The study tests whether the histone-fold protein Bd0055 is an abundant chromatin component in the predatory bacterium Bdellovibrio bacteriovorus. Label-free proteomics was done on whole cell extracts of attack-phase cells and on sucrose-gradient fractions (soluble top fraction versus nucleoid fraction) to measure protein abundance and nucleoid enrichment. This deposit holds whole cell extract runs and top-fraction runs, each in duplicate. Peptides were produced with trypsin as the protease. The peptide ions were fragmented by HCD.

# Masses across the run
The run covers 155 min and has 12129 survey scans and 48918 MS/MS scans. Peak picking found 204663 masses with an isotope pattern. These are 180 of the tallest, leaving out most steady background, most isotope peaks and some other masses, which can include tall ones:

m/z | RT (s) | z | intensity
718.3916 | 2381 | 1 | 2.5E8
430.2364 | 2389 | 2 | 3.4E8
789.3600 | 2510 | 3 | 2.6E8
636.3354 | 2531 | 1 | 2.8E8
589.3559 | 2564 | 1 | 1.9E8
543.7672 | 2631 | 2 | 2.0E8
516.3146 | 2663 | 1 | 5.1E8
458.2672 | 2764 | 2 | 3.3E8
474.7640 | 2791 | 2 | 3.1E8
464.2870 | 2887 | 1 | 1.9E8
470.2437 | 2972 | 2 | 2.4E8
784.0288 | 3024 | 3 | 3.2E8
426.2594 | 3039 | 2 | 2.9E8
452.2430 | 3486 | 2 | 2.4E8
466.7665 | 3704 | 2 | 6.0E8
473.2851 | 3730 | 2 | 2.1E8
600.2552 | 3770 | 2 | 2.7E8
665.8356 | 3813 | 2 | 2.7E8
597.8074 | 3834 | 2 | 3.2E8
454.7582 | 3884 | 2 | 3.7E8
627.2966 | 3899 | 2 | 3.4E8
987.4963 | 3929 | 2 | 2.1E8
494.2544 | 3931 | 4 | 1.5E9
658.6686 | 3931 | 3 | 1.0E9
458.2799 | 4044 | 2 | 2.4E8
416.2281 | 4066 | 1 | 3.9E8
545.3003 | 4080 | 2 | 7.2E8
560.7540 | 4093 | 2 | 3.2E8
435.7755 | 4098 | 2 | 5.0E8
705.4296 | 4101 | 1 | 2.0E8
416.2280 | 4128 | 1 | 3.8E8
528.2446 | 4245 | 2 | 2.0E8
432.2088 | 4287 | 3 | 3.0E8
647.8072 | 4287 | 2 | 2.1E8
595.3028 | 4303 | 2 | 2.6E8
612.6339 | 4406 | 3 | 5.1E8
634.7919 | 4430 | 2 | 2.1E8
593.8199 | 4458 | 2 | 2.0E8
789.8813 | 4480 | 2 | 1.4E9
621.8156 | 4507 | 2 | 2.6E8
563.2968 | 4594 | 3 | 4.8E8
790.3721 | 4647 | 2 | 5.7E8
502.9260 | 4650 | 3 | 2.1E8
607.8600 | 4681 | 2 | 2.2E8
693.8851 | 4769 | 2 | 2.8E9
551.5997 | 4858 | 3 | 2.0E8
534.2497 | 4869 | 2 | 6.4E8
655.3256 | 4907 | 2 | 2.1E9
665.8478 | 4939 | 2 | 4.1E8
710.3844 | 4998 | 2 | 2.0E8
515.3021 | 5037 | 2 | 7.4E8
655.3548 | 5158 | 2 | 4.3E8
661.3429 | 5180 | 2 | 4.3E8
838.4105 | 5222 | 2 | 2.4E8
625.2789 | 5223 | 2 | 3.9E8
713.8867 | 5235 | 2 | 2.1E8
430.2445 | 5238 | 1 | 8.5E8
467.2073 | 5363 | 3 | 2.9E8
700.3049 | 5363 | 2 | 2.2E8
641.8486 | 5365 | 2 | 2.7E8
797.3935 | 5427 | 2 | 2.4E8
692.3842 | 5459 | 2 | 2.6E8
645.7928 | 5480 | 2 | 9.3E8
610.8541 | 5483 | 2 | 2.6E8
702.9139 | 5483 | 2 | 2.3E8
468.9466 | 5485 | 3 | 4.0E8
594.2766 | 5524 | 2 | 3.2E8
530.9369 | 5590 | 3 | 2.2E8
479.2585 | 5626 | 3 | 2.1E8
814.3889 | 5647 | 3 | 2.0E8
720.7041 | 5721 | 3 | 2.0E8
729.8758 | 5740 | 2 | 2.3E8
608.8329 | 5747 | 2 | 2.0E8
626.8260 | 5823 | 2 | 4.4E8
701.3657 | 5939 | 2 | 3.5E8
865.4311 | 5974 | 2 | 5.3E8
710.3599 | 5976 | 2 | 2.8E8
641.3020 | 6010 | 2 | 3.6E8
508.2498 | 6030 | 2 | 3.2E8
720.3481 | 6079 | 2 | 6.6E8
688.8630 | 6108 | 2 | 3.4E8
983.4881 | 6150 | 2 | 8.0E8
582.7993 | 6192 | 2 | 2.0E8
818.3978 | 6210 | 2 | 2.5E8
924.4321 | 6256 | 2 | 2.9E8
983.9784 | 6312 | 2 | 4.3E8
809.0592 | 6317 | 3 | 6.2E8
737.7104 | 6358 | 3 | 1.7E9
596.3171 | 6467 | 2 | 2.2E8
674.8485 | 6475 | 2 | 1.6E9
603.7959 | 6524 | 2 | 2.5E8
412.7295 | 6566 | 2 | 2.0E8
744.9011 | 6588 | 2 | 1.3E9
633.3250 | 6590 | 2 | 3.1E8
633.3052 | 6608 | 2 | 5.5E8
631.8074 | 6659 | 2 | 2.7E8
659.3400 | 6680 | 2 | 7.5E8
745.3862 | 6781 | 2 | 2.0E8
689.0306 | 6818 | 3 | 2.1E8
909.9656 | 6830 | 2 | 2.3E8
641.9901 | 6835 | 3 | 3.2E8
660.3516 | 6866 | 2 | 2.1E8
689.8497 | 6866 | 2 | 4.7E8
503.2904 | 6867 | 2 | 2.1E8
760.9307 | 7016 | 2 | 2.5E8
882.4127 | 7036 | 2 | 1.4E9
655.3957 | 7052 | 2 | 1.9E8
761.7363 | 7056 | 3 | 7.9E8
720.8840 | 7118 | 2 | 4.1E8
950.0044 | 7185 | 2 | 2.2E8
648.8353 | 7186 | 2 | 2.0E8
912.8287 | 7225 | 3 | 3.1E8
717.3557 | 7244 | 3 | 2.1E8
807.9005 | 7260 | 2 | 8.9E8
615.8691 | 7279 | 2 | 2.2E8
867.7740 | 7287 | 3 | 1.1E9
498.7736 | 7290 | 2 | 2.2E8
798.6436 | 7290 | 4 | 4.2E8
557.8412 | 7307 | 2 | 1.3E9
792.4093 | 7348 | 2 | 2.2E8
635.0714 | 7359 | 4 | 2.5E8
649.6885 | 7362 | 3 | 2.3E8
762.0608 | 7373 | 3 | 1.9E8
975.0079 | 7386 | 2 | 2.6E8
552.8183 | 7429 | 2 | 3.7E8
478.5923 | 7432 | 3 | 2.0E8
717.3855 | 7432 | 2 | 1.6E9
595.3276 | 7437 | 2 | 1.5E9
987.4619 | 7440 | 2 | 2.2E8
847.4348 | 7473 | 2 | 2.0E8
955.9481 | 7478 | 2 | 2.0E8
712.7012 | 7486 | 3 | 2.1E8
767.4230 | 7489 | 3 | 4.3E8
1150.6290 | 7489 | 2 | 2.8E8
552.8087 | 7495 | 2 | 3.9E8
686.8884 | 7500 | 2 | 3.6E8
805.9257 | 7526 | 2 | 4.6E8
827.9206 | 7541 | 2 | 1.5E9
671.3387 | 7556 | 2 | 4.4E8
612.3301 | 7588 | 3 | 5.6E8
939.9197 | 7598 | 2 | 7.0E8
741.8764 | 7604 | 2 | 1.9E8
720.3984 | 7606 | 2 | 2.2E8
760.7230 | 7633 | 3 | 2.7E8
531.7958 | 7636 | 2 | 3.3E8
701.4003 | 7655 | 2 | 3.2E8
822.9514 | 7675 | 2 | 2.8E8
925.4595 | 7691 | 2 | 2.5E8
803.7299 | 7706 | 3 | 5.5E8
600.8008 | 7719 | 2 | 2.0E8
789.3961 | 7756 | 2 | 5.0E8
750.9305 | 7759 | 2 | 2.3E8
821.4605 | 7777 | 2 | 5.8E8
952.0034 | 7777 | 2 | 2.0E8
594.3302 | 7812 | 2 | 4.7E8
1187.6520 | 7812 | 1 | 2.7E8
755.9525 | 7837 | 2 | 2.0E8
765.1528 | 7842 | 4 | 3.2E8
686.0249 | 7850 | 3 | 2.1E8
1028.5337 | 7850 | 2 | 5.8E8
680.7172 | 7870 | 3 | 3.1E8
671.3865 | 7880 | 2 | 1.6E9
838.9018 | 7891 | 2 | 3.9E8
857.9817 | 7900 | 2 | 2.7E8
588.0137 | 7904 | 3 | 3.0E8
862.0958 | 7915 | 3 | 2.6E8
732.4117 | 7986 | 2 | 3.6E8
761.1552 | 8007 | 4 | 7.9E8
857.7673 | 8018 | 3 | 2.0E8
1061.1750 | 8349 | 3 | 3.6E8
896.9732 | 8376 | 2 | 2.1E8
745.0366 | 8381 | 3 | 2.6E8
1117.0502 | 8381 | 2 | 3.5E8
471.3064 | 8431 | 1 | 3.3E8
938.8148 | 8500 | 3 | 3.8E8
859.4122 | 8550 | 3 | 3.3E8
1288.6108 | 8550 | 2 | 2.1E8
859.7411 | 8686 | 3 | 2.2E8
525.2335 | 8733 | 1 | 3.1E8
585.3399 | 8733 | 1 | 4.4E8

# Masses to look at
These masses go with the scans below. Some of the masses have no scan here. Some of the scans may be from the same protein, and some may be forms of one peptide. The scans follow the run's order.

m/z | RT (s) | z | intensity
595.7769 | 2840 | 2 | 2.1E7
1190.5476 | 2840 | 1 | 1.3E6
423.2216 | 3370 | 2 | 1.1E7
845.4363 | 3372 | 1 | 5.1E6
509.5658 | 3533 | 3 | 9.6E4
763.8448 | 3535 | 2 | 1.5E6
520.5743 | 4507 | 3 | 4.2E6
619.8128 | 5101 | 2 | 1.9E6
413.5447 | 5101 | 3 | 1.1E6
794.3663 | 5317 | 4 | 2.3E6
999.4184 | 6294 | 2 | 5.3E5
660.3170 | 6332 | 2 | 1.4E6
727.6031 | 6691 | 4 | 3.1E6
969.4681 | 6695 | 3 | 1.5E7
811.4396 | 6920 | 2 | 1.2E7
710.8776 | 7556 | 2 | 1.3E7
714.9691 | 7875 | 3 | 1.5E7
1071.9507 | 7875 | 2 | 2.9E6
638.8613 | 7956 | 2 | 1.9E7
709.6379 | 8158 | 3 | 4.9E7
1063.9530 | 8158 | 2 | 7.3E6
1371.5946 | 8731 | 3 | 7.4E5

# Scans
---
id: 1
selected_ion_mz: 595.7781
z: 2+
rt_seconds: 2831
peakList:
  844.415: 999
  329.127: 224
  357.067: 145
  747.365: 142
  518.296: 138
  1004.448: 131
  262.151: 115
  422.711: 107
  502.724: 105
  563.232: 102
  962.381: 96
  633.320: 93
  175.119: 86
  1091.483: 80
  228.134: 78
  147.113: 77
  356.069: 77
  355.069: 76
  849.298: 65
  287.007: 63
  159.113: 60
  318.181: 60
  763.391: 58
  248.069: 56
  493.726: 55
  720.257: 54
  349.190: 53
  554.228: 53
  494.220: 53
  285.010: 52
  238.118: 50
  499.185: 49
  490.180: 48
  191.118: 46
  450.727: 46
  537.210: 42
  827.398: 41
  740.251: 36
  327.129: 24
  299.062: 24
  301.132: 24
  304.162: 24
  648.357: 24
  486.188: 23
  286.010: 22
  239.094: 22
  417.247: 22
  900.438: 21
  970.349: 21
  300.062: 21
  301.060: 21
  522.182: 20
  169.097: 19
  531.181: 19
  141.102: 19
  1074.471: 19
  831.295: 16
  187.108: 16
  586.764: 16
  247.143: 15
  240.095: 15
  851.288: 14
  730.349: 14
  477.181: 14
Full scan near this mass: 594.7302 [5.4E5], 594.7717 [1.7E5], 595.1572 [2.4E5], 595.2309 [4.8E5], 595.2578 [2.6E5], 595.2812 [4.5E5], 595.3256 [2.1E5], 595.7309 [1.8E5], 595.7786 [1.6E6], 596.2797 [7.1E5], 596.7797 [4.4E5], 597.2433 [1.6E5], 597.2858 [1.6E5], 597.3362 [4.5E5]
Peptide: VSC[+57.0215]PNDTIER 99%
From: Probable transcriptional regulatory protein Bd1964 (Bd1964, P62033)
Fragment annotation:
- 175.119: y(1)
- 304.162: y(2)
- 417.247: y(3)
- 518.296: y(4)
- 633.320: y(5)
- 747.365: y(6)
- 844.415: y(7)
- 422.711: y(7)^2
- 1004.448: y(8)
- 502.724: y(8)^2
- 1091.483: y(9)
- 187.108: b(2)
- 827.398: y(7)-17
- 493.726: y(8)-18^2
- 494.220: y(8)-17^2
- 169.097: b(2)-18
- 329.127: b(3)-18
- 159.113: a(2)
- 586.764: prec-18^2
- 248.069: internal SC[+57.0215]
- 327.129: internal PND

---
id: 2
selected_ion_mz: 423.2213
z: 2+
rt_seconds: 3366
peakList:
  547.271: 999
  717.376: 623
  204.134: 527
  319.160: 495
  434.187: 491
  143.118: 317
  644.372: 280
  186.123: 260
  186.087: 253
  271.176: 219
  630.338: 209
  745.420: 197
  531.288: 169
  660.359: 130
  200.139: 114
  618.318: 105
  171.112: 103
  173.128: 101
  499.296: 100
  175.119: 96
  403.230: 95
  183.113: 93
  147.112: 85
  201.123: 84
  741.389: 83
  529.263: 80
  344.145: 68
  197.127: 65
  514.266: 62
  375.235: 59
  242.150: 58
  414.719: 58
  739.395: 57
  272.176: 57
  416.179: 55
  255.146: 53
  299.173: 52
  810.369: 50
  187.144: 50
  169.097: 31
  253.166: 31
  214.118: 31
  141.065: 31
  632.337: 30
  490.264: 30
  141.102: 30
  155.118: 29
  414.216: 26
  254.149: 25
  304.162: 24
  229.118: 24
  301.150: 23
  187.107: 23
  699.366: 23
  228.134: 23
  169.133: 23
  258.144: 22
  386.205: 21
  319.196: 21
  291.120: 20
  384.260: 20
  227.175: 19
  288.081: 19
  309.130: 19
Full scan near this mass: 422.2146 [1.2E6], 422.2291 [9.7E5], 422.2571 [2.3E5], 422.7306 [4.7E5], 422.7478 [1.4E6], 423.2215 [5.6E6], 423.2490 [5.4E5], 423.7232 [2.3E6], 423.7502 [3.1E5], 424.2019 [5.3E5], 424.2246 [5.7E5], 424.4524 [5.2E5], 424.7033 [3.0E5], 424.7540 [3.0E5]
Peptide: GAGLLDDGK 99%
From: Probable transcriptional regulatory protein Bd1964 (Bd1964, P62033)
Fragment annotation:
- 147.112: y(1)
- 204.134: y(2)
- 319.160: y(3)
- 434.187: y(4)
- 547.271: y(5)
- 660.359: y(6)
- 717.376: y(7)
- 186.087: b(3)
- 299.173: b(4)
- 186.123: y(2)-18
- 187.107: y(2)-17
- 301.150: y(3)-18
- 416.179: y(4)-18
- 529.263: y(5)-18
- 699.366: y(7)-18
- 271.176: a(4)
- 414.216: prec-18^2
- 143.118: internal GL-28
- 171.112: internal GL
- 201.123: internal LD-28
- 227.175: internal LL
- 229.118: internal LD
- 242.150: internal AGL
- 288.081: internal DDG
- 344.145: internal LDD

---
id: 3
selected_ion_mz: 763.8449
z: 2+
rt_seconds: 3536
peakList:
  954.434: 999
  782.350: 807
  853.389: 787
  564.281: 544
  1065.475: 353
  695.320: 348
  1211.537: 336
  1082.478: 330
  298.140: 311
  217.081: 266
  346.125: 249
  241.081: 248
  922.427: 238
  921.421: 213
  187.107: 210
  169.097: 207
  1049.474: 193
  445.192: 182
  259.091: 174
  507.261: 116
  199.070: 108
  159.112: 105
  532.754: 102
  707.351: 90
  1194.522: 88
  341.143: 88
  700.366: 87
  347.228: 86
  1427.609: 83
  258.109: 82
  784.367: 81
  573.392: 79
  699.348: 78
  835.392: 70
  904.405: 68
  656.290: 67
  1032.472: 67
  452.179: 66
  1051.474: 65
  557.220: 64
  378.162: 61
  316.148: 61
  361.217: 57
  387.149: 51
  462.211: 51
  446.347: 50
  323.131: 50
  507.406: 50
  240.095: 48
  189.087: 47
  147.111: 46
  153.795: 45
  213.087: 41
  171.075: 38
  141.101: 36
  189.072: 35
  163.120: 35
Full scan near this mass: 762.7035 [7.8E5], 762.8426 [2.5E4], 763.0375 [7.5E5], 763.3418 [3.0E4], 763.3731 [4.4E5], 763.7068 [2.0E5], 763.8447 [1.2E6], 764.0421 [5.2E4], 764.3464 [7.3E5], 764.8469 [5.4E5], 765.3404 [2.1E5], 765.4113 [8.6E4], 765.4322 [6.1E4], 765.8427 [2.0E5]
Peptide: VSEEQTASMGC[+57.0215]SIK 99%
From: Thioredoxin domain-containing protein (Bd2764, Q6MJL1)
Fragment annotation:
- 147.111: y(1)
- 347.228: y(3)
- 507.261: y(4)
- 564.281: y(5)
- 695.320: y(6)
- 782.350: y(7)
- 853.389: y(8)
- 954.434: y(9)
- 1211.537: y(11)
- 1427.609: y(13)
- 187.107: b(2)
- 316.148: b(3)
- 445.192: b(4)
- 1065.475: y(10)-17
- 1194.522: y(11)-17
- 169.097: b(2)-18
- 298.140: b(3)-18
- 656.290: b(6)-18
- 159.112: a(2)
- 189.087: internal SE-28
- 199.070: internal SE-18
- 217.081: internal SE
- 240.095: internal EQ-18
- 241.081: internal EE-18
- 258.109: internal EQ
- 259.091: internal EE
- 346.125: internal SEE
- 387.149: internal EEQ

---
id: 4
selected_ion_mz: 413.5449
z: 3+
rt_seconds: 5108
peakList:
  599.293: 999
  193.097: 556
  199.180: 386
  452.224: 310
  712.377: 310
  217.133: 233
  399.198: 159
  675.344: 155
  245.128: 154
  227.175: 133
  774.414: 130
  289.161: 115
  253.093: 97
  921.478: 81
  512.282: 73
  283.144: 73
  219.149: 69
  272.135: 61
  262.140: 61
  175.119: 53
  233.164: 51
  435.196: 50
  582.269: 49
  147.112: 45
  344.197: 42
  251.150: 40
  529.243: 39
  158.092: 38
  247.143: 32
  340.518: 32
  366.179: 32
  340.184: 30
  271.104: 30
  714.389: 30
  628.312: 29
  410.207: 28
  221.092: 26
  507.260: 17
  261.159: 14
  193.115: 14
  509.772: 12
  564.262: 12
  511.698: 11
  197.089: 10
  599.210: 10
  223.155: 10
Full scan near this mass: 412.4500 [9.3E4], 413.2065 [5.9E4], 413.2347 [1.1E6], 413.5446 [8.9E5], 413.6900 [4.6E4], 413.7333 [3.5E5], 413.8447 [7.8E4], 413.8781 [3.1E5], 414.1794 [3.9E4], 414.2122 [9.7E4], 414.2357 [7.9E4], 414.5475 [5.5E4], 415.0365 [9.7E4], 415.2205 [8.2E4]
Peptide: GYPFVYLHDK 99%
From: Thioredoxin domain-containing protein (Bd2764, Q6MJL1)
Fragment annotation:
- 147.112: y(1)
- 262.140: y(2)
- 399.198: y(3)
- 512.282: y(4)
- 675.344: y(5)
- 774.414: y(6)
- 921.478: y(7)
- 509.772: y(8)^2
- 340.184: y(8)^3
- 221.092: b(2)
- 193.097: a(2)
- 344.197: internal PFV
- 366.179: internal LHD
- 410.207: internal FVY
- 507.260: internal YPFV
- 529.243: internal YLHD
- 340.518: y(8)^3 M+1

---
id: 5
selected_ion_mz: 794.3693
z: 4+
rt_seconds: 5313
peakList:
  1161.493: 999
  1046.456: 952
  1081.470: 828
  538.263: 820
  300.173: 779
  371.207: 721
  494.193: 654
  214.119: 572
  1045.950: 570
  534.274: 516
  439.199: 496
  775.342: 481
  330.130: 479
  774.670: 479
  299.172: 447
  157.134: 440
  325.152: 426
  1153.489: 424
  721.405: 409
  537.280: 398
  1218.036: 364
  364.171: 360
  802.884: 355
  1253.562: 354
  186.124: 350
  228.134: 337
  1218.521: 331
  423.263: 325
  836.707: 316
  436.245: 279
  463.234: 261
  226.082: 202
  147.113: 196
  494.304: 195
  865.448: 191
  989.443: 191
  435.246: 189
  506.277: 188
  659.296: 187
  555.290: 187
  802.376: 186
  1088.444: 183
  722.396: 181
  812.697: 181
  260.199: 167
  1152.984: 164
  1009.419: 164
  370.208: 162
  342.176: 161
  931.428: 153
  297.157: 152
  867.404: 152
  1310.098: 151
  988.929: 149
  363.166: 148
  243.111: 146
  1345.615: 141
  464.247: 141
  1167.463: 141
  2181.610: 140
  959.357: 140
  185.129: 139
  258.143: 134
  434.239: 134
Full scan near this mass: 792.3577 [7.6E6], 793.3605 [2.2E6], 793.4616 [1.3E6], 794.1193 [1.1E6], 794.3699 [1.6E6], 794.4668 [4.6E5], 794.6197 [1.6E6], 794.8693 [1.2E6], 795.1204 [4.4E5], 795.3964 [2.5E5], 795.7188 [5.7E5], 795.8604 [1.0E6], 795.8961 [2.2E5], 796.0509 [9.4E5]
Peptide: QNVNVIAIC[+57.0215]ANDEESHNREDSFENLQK via the M+1 peak 99%
From: Thioredoxin domain-containing protein (Bd2764, Q6MJL1)
Fragment annotation:
- 147.113: y(1)
- 865.448: y(7)
- 802.376: y(13)^2
- 931.428: y(15)^2
- 988.929: y(16)^2
- 1045.950: y(17)^2
- 1081.470: y(18)^2
- 1161.493: y(19)^2
- 774.670: y(19)^3
- 1218.036: y(20)^2
- 1253.562: y(21)^2
- 1310.098: y(22)^2
- 243.111: b(2)
- 342.176: b(3)
- 555.290: b(5)
- 258.143: y(2)-17
- 1152.984: y(19)-17^2
- 226.082: b(2)-17
- 325.152: b(3)-17
- 439.199: b(4)-17
- 537.280: b(5)-18
- 538.263: b(5)-17
- 721.405: b(7)-18
- 722.396: b(7)-17
- 802.884: y(13)^2 M+1
- 1046.456: y(17)^2 M+1
- 1153.489: y(19)-17^2 M+1

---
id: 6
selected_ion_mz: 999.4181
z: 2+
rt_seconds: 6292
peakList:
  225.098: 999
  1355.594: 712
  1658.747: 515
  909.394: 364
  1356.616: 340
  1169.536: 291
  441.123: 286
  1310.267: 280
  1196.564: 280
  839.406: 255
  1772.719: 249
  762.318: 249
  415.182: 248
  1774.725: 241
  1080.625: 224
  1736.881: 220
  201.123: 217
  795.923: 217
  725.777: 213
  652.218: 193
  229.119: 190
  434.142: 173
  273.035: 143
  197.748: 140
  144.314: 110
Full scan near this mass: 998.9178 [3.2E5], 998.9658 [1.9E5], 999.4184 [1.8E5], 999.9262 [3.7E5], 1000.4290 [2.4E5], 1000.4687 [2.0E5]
Peptide: SHDGNMGESGSVAWMFER via the M+1 peak 60%
From: Probable transcriptional regulatory protein Bd1964 (Bd1964, P62033), if the peptide is right
Fragment annotation:
- 1169.536: y(10)
- 1355.594: y(12)
- 1772.719: y(16)
- 225.098: b(2)

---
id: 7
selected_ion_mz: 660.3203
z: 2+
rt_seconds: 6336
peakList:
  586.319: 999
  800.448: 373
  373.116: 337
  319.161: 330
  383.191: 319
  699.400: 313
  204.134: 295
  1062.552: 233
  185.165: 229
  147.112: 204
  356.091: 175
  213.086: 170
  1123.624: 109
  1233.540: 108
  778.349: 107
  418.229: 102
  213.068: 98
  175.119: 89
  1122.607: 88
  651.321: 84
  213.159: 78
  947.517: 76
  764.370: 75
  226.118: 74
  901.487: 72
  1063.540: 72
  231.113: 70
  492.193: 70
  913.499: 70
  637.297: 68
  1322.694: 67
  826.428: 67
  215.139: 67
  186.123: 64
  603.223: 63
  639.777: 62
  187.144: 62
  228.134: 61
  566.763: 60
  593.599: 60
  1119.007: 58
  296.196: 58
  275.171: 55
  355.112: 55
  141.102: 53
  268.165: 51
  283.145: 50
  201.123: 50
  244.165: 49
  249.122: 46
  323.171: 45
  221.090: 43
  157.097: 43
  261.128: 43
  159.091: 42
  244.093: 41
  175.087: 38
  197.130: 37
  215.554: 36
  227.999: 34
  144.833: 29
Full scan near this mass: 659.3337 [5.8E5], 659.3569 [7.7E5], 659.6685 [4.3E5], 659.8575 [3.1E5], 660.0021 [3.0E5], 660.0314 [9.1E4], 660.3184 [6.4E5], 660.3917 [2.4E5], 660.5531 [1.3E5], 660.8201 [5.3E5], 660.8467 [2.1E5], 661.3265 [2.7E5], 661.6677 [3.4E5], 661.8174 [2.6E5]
Peptide: C[+57.0215]PDFTLPAVDGK 99%
From: Thioredoxin domain-containing protein (Bd2764, Q6MJL1)
Fragment annotation:
- 147.112: y(1)
- 204.134: y(2)
- 319.161: y(3)
- 418.229: y(4)
- 586.319: y(6)
- 699.400: y(7)
- 800.448: y(8)
- 947.517: y(9)
- 1062.552: y(10)
- 373.116: b(3)
- 186.123: y(2)-18
- 603.223: b(5)-18
- 187.144: internal TL-28
- 197.130: internal TL-18
- 213.086: internal PD
- 215.139: internal TL
- 231.113: internal FT-18
- 249.122: internal FT
- 268.165: internal PAV
- 383.191: internal PAVD

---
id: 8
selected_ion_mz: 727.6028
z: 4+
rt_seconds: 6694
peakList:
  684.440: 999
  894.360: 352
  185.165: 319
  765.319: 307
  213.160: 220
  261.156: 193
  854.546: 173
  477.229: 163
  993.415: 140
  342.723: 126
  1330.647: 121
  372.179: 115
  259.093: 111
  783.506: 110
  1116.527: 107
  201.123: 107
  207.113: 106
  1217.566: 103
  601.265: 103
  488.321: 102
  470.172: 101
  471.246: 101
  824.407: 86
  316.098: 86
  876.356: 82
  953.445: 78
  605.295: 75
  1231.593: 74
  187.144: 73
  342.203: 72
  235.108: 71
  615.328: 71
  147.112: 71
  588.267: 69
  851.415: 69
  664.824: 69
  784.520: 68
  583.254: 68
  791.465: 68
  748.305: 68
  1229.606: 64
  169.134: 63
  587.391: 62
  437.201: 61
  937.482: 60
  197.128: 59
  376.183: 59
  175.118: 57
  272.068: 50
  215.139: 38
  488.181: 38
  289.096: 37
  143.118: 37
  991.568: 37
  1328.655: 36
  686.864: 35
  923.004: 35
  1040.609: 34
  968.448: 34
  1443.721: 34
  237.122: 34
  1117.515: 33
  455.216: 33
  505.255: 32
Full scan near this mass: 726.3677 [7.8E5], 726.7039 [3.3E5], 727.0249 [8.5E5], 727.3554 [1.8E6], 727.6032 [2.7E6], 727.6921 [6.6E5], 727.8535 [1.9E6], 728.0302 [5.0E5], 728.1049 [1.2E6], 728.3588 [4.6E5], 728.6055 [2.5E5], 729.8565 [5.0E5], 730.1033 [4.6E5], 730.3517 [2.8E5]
Peptide: VIEELTYEGYGPHGVGVIVEC[+57.0215]QTDNK via the M+1 peak 75%; or VIEEITYEGYGPHGVGVIVEC[+57.0215]QTDNK via the M+1 peak 15%
These differ only by I and L, which have the same mass.
From: Probable transcriptional regulatory protein Bd1964 (Bd1964, P62033)
Fragment annotation for the leading candidate:
- 147.112: y(1)
- 261.156: y(2)
- 376.183: y(3)
- 477.229: y(4)
- 605.295: y(5)
- 765.319: y(6)
- 894.360: y(7)
- 993.415: y(8)
- 213.160: b(2)
- 342.203: b(3)
- 471.246: b(4)
- 851.415: b(16)^2
- 588.267: y(5)-17
- 748.305: y(6)-17
- 876.356: y(7)-18
- 185.165: a(2)
- 372.179: internal IEE

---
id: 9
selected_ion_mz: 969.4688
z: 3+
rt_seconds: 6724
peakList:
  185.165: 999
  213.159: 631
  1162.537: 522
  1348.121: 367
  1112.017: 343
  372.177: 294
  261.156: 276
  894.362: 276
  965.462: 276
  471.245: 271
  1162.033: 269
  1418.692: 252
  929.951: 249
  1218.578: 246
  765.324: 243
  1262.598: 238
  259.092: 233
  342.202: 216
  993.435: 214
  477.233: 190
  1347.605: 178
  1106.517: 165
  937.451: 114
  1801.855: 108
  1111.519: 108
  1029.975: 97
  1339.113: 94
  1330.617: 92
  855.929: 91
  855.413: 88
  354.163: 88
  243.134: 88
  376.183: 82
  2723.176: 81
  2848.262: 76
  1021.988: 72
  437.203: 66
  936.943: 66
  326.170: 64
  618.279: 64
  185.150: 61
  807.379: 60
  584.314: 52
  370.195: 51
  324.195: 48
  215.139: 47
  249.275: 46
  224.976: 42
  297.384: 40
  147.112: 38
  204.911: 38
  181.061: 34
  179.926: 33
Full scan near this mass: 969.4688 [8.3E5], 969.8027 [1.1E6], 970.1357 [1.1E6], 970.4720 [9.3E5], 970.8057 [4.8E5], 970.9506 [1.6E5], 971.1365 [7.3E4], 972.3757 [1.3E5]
Peptide: VIEELTYEGYGPHGVGVIVEC[+57.0215]QTDNK 70%; or VIEEITYEGYGPHGVGVIVEC[+57.0215]QTDNK 25%
These differ only by I and L, which have the same mass.
From: Probable transcriptional regulatory protein Bd1964 (Bd1964, P62033)
Fragment annotation for the leading candidate:
- 147.112: y(1)
- 261.156: y(2)
- 376.183: y(3)
- 477.233: y(4)
- 765.324: y(6)
- 894.362: y(7)
- 993.435: y(8)
- 1106.517: y(9)
- 1262.598: y(11)
- 1418.692: y(13)
- 855.413: y(16)^2
- 936.943: y(17)^2
- 965.462: y(18)^2
- 1029.975: y(19)^2
- 1111.519: y(20)^2
- 1162.033: y(21)^2
- 1218.578: y(22)^2
- 1347.605: y(24)^2
- 213.159: b(2)
- 342.202: b(3)
- 471.245: b(4)
- 1339.113: y(24)-17^2
- 324.195: b(3)-18
- 185.165: a(2)
- 215.139: internal LT
- 243.134: internal IE
- 259.092: internal EE
- 354.163: internal IEE-18
- 372.177: internal IEE
- 937.451: y(17)^2 M+1
- 1162.537: y(21)^2 M+1

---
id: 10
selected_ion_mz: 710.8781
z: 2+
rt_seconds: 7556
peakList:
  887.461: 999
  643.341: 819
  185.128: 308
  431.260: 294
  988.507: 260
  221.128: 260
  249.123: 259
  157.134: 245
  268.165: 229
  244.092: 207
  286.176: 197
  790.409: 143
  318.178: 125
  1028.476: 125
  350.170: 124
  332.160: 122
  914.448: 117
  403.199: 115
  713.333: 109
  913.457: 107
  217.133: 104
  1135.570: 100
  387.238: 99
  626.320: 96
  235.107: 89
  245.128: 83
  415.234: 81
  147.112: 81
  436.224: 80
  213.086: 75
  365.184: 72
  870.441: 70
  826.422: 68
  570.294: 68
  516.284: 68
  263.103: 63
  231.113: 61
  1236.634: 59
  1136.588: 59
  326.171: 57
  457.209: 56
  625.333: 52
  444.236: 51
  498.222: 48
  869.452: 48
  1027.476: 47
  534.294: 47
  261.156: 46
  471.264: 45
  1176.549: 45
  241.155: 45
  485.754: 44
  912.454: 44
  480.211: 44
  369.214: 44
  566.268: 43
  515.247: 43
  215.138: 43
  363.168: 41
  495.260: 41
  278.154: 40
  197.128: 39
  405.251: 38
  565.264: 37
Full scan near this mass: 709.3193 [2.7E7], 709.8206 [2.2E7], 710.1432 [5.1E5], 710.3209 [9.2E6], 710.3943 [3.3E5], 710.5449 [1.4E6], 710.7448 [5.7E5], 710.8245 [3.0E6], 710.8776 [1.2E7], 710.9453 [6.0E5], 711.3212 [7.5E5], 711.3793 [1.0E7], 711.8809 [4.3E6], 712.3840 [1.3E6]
Peptide: ALTFTPFPDLGNK 99%
From: Thioredoxin domain-containing protein (Bd2764, Q6MJL1)
Fragment annotation:
- 147.112: y(1)
- 261.156: y(2)
- 318.178: y(3)
- 431.260: y(4)
- 643.341: y(6)
- 790.409: y(7)
- 887.461: y(8)
- 444.236: y(8)^2
- 988.507: y(9)
- 1135.570: y(10)
- 1236.634: y(11)
- 185.128: b(2)
- 286.176: b(3)
- 534.294: b(5)
- 625.333: y(6)-18
- 626.320: y(6)-17
- 869.452: y(8)-18
- 870.441: y(8)-17
- 485.754: y(9)-18^2
- 268.165: b(3)-18
- 415.234: b(4)-18
- 516.284: b(5)-18
- 157.134: a(2)
- 197.128: internal LT-18
- 213.086: internal PD
- 215.138: internal LT
- 217.133: internal PF-28
- 221.128: internal TF-28
- 231.113: internal TF-18
- 245.128: internal PF
- 249.123: internal TF
- 326.171: internal PDL
- 332.160: internal TFT-18
- 350.170: internal TFT
- 457.209: internal PFPD
- 570.294: internal PFPDL
Probable second peptide in the scan: AGDFDSLFEASMK, 2+, precursor 709.32. Ions: b(3) 244.092, y(2) 278.154, y(3) 365.184, y(4) 436.224, y(5) 565.264, y(8) 912.454, y(9) 1027.476

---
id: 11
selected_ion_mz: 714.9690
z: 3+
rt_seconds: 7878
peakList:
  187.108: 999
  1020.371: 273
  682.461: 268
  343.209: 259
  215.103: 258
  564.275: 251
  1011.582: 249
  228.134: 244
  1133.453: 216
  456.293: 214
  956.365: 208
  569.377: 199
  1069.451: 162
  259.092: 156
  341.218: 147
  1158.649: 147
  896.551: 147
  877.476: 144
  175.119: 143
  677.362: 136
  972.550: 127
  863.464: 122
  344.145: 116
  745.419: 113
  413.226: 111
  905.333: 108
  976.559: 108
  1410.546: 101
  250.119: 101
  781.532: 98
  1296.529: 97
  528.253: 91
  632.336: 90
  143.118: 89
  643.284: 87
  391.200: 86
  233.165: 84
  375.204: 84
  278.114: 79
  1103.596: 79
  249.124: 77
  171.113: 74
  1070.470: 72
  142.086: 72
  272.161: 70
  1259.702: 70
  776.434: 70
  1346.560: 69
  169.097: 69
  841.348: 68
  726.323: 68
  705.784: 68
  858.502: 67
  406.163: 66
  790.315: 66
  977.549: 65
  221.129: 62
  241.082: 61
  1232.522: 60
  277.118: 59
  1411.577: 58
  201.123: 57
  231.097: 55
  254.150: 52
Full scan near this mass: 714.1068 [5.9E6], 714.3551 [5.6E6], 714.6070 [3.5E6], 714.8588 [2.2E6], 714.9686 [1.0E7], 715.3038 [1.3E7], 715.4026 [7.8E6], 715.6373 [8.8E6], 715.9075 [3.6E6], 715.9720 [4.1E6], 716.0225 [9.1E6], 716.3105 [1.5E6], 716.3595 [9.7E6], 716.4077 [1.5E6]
Peptide: DVEEFLNYLDDM[+15.9949]DDTHR 99%
From: Probable transcriptional regulatory protein Bd1964 (Bd1964, P62033)
Fragment annotation:
- 175.119: y(1)
- 413.226: y(3)
- 528.253: y(4)
- 643.284: y(5)
- 790.315: y(6)
- 1020.371: y(8)
- 1133.453: y(9)
- 1296.529: y(10)
- 705.784: y(11)^2
- 215.103: b(2)
- 344.145: b(3)
- 841.348: y(7)-64
- 956.365: y(8)-64
- 1069.451: y(9)-64
- 1232.522: y(10)-64
- 1346.560: y(11)-64
- 187.108: a(2)
- 375.204: internal FLN
- 391.200: internal LNY
- 406.163: internal EEF
Probable second peptide in the scan: GLTFDDVLIIPAR, 2+, precursor 715.41. Ions: b(2) 171.113, b(3) 272.161, y(3) 343.209, y(4) 456.293, y(5) 569.377, y(6) 682.461, y(7) 781.532, y(9) 1011.582, y(10) 1158.649, y(11) 1259.702

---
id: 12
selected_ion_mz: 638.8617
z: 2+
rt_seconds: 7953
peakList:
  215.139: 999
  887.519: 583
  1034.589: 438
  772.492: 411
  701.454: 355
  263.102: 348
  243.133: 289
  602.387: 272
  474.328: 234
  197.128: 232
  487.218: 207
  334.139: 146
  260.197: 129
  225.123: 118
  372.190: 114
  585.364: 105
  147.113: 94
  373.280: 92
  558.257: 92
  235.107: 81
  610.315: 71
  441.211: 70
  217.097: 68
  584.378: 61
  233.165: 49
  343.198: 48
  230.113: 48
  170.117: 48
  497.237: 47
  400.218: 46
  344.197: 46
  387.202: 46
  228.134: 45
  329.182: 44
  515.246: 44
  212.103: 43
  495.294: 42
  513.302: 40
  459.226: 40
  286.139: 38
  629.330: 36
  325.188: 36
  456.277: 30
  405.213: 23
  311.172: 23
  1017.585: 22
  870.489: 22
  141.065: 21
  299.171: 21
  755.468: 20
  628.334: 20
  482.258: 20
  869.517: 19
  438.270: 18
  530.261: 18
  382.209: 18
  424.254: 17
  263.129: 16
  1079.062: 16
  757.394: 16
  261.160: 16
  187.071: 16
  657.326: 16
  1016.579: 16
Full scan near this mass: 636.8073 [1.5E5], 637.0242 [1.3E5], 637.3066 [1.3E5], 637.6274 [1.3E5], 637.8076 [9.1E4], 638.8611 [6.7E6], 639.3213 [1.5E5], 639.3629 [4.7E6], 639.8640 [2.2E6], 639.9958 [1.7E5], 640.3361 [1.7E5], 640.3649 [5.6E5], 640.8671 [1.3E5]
Peptide: ELFDAVQTLLK 99%
From: Thioredoxin domain-containing protein (Bd2764, Q6MJL1)
Fragment annotation:
- 147.113: y(1)
- 260.197: y(2)
- 373.280: y(3)
- 474.328: y(4)
- 602.387: y(5)
- 701.454: y(6)
- 772.492: y(7)
- 887.519: y(8)
- 1034.589: y(9)
- 243.133: b(2)
- 584.378: y(5)-18
- 585.364: y(5)-17
- 755.468: y(7)-17
- 870.489: y(8)-17
- 1016.579: y(9)-18
- 225.123: b(2)-18
- 372.190: b(3)-18
- 487.218: b(4)-18
- 558.257: b(5)-18
- 657.326: b(6)-18
- 215.139: a(2)
- 187.071: internal DA
- 212.103: internal QT-18
- 228.134: internal VQ
- 230.113: internal QT
- 233.165: internal LF-28
- 235.107: internal FD-28
- 261.160: internal LF
- 263.102: internal FD
- 286.139: internal DAV
- 299.171: internal AVQ
- 311.172: internal VQT-18
- 325.188: internal QTL-18
- 329.182: internal VQT
- 334.139: internal FDA
- 343.198: internal QTL
- 400.218: internal AVQT

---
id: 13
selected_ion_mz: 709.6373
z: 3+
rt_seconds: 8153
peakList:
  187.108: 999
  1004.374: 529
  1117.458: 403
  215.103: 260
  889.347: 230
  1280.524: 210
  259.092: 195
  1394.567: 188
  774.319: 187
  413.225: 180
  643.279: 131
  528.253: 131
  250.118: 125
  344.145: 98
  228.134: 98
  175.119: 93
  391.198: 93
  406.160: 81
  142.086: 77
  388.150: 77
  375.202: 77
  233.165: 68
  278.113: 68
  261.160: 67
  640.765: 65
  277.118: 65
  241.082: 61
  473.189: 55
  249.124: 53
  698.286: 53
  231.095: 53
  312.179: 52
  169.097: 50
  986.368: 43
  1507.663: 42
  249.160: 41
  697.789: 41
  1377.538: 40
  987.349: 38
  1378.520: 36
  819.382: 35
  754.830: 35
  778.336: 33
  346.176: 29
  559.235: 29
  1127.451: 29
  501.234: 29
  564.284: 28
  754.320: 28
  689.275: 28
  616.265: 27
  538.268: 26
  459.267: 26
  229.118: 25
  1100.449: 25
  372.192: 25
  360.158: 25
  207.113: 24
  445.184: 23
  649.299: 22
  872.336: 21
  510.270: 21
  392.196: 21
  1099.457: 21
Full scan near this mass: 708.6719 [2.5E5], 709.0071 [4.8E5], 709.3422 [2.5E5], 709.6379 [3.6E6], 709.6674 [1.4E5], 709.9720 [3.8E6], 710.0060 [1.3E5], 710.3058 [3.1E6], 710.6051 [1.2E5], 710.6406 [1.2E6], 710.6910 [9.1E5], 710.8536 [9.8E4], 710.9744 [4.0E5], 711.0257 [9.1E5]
Against scan 11, the neutral mass is about 16.00 Da lighter. Recurring here: that scan's b(2), b(3), y(1), y(3), y(4) and y(5). Shifted by that mass, divided by the ion's charge: that scan's y(6) to 774.319, y(8) to 1004.374, y(9) to 1117.458, y(10) to 1280.524, y(11)^2 to 697.789.
Peptide: DVEEFLNYLDDMDDTHR 99%
From: Probable transcriptional regulatory protein Bd1964 (Bd1964, P62033)
Fragment annotation:
- 175.119: y(1)
- 312.179: y(2)
- 413.225: y(3)
- 207.113: y(3)^2
- 528.253: y(4)
- 643.279: y(5)
- 774.319: y(6)
- 889.347: y(7)
- 1004.374: y(8)
- 1117.458: y(9)
- 559.235: y(9)^2
- 1280.524: y(10)
- 640.765: y(10)^2
- 1394.567: y(11)
- 697.789: y(11)^2
- 1507.663: y(12)
- 754.320: y(12)^2
- 215.103: b(2)
- 344.145: b(3)
- 473.189: b(4)
- 986.368: y(8)-18
- 987.349: y(8)-17
- 1099.457: y(9)-18
- 1377.538: y(11)-17
- 689.275: y(11)-17^2
- 187.108: a(2)
- 228.134: internal LN
- 229.118: internal VE
- 233.165: internal FL-28
- 241.082: internal EE-18
- 249.124: internal EF-28
- 250.118: internal NY-28
- 259.092: internal EE
- 261.160: internal FL
- 277.118: internal EF
- 278.113: internal NY
- 375.202: internal FLN
- 388.150: internal EEF-18
- 391.198: internal LNY
- 406.160: internal EEF
- 538.268: internal FLNY
- 698.286: y(11)^2 M+1

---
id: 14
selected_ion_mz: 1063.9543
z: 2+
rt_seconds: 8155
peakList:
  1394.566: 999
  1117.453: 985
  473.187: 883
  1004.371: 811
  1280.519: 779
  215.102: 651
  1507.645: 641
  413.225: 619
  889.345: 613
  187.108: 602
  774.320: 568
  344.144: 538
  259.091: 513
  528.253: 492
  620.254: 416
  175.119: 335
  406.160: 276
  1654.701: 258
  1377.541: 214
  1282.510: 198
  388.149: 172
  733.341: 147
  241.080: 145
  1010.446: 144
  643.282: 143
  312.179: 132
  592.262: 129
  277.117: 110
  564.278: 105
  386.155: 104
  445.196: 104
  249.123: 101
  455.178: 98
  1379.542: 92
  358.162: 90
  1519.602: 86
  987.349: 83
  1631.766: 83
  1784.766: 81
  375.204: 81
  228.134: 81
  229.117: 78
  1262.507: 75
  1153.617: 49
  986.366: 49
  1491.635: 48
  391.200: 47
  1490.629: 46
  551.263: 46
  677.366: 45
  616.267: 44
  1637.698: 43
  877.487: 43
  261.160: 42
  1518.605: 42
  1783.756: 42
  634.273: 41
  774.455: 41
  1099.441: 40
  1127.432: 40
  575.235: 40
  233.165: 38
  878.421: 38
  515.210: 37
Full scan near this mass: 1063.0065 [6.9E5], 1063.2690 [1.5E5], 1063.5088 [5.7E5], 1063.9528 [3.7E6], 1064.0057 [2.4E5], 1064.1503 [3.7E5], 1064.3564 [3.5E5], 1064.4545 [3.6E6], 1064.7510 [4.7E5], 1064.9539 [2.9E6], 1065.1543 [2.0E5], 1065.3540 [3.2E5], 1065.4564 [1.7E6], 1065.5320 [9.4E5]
The same neutral mass as scan 13, in a different charge state and at about the same time. Recurring here: that scan's y(5), y(6), y(7), y(8), y(9), y(10), y(11) and y(12).
Peptide: DVEEFLNYLDDMDDTHR 99%
From: Probable transcriptional regulatory protein Bd1964 (Bd1964, P62033)
Fragment annotation:
- 175.119: y(1)
- 312.179: y(2)
- 413.225: y(3)
- 528.253: y(4)
- 643.282: y(5)
- 774.320: y(6)
- 889.345: y(7)
- 1004.371: y(8)
- 1117.453: y(9)
- 1280.519: y(10)
- 1394.566: y(11)
- 1507.645: y(12)
- 1654.701: y(13)
- 1783.756: y(14)
- 215.102: b(2)
- 344.144: b(3)
- 473.187: b(4)
- 620.254: b(5)
- 733.341: b(6)
- 1010.446: b(8)
- 986.366: y(8)-18
- 987.349: y(8)-17
- 1099.441: y(9)-18
- 1262.507: y(10)-18
- 1377.541: y(11)-17
- 1490.629: y(12)-17
- 1637.698: y(13)-17
- 455.178: b(4)-18
- 187.108: a(2)
- 592.262: a(5)
- 228.134: internal LN
- 229.117: internal VE
- 233.165: internal FL-28
- 241.080: internal EE-18
- 249.123: internal EF-28
- 259.091: internal EE
- 261.160: internal FL
- 277.117: internal EF
- 358.162: internal VEE
- 375.204: internal FLN
- 388.149: internal EEF-18
- 391.200: internal LNY
- 406.160: internal EEF
- 1491.635: y(12)-17 M+1
- 1784.766: y(14) M+1

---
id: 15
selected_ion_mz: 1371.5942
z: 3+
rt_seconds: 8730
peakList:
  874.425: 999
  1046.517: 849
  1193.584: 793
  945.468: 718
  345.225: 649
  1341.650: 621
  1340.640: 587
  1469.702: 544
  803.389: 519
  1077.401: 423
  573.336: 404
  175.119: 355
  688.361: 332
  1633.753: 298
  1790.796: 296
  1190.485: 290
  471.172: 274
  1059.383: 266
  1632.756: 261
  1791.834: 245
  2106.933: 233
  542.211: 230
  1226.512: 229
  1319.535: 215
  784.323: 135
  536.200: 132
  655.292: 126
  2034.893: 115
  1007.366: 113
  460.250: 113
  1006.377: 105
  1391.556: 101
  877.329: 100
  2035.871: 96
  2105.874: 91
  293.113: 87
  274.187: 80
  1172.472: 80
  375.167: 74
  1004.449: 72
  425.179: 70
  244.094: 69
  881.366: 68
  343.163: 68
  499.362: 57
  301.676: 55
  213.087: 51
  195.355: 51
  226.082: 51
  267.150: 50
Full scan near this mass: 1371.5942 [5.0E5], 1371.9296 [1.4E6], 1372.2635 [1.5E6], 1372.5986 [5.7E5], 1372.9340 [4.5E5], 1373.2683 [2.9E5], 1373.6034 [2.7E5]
Peptide: EGSFDPDEEAIEAGANEVFADEGTYEFFTAADDLDAVR 99%
From: Probable transcriptional regulatory protein Bd1964 (Bd1964, P62033)
Fragment annotation:
- 175.119: y(1)
- 274.187: y(2)
- 345.225: y(3)
- 460.250: y(4)
- 573.336: y(5)
- 688.361: y(6)
- 803.389: y(7)
- 874.425: y(8)
- 945.468: y(9)
- 1046.517: y(10)
- 1193.584: y(11)
- 1340.640: y(12)
- 1469.702: y(13)
- 1632.756: y(14)
- 2034.893: y(18)
- 536.200: b(5)
- 877.329: b(8)
- 1006.377: b(9)
- 1077.401: b(10)
- 1190.485: b(11)
- 1319.535: b(12)
- 1059.383: b(10)-18
- 1172.472: b(11)-18
- 213.087: internal DP
- 226.082: internal NE-18
- 244.094: internal NE
- 293.113: internal YE
- 343.163: internal NEV
- 471.172: internal PDEE
- 542.211: internal PDEEA
- 655.292: internal PDEEAI
- 1341.650: y(12) M+1
- 1633.753: y(14) M+1

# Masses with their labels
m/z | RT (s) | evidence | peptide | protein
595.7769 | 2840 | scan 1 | VSC[+57.0215]PNDTIER | Bd1964
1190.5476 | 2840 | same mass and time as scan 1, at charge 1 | VSC[+57.0215]PNDTIER | Bd1964
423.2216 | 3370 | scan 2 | GAGLLDDGK | Bd1964
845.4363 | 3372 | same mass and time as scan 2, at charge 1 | GAGLLDDGK | Bd1964
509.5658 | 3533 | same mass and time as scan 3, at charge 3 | VSEEQTASMGC[+57.0215]SIK | Thioredoxin domain-containing protein (Q6MJL1)
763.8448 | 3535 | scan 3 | VSEEQTASMGC[+57.0215]SIK | Thioredoxin domain-containing protein (Q6MJL1)
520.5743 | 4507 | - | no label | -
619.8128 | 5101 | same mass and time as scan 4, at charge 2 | GYPFVYLHDK | Thioredoxin domain-containing protein (Q6MJL1)
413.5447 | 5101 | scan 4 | GYPFVYLHDK | Thioredoxin domain-containing protein (Q6MJL1)
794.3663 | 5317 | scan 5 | QNVNVIAIC[+57.0215]ANDEESHNREDSFENLQK via the M+1 peak | Thioredoxin domain-containing protein (Q6MJL1)
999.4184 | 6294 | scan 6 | SHDGNMGESGSVAWMFER via the M+1 peak (uncertain) | Bd1964, if the peptide is right
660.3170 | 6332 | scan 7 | C[+57.0215]PDFTLPAVDGK | Thioredoxin domain-containing protein (Q6MJL1)
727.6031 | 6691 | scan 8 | VIEELTYEGYGPHGVGVIVEC[+57.0215]QTDNK via the M+1 peak (I or L uncertain) | Bd1964
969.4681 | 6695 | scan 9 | VIEELTYEGYGPHGVGVIVEC[+57.0215]QTDNK (I or L uncertain) | Bd1964
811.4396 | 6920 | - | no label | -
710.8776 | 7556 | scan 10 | ALTFTPFPDLGNK | Thioredoxin domain-containing protein (Q6MJL1)
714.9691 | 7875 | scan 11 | DVEEFLNYLDDM[+15.9949]DDTHR | Bd1964
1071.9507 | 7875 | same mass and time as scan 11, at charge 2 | DVEEFLNYLDDM[+15.9949]DDTHR | Bd1964
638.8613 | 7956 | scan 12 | ELFDAVQTLLK | Thioredoxin domain-containing protein (Q6MJL1)
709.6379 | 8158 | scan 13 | DVEEFLNYLDDMDDTHR | Bd1964
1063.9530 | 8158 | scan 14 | DVEEFLNYLDDMDDTHR | Bd1964
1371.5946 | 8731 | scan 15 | EGSFDPDEEAIEAGANEVFADEGTYEFFTAADDLDAVR | Bd1964

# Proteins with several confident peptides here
- Scans 1, 2, 8, 9, 11, 13, 14 and 15: 5 peptides of Probable transcriptional regulatory protein Bd1964 (Bd1964, P62033). These scans cover residues 55-64, 69-103, 142-179 and 211-227 of its 232 residues. Scan 6 may belong here too.
- Scans 3, 4, 5, 7, 10 and 12: 6 peptides of Thioredoxin domain-containing protein (Bd2764, Q6MJL1). These scans cover residues 2-26, 68-94, 100-109, 154-164 and 168-181 of its 183 residues.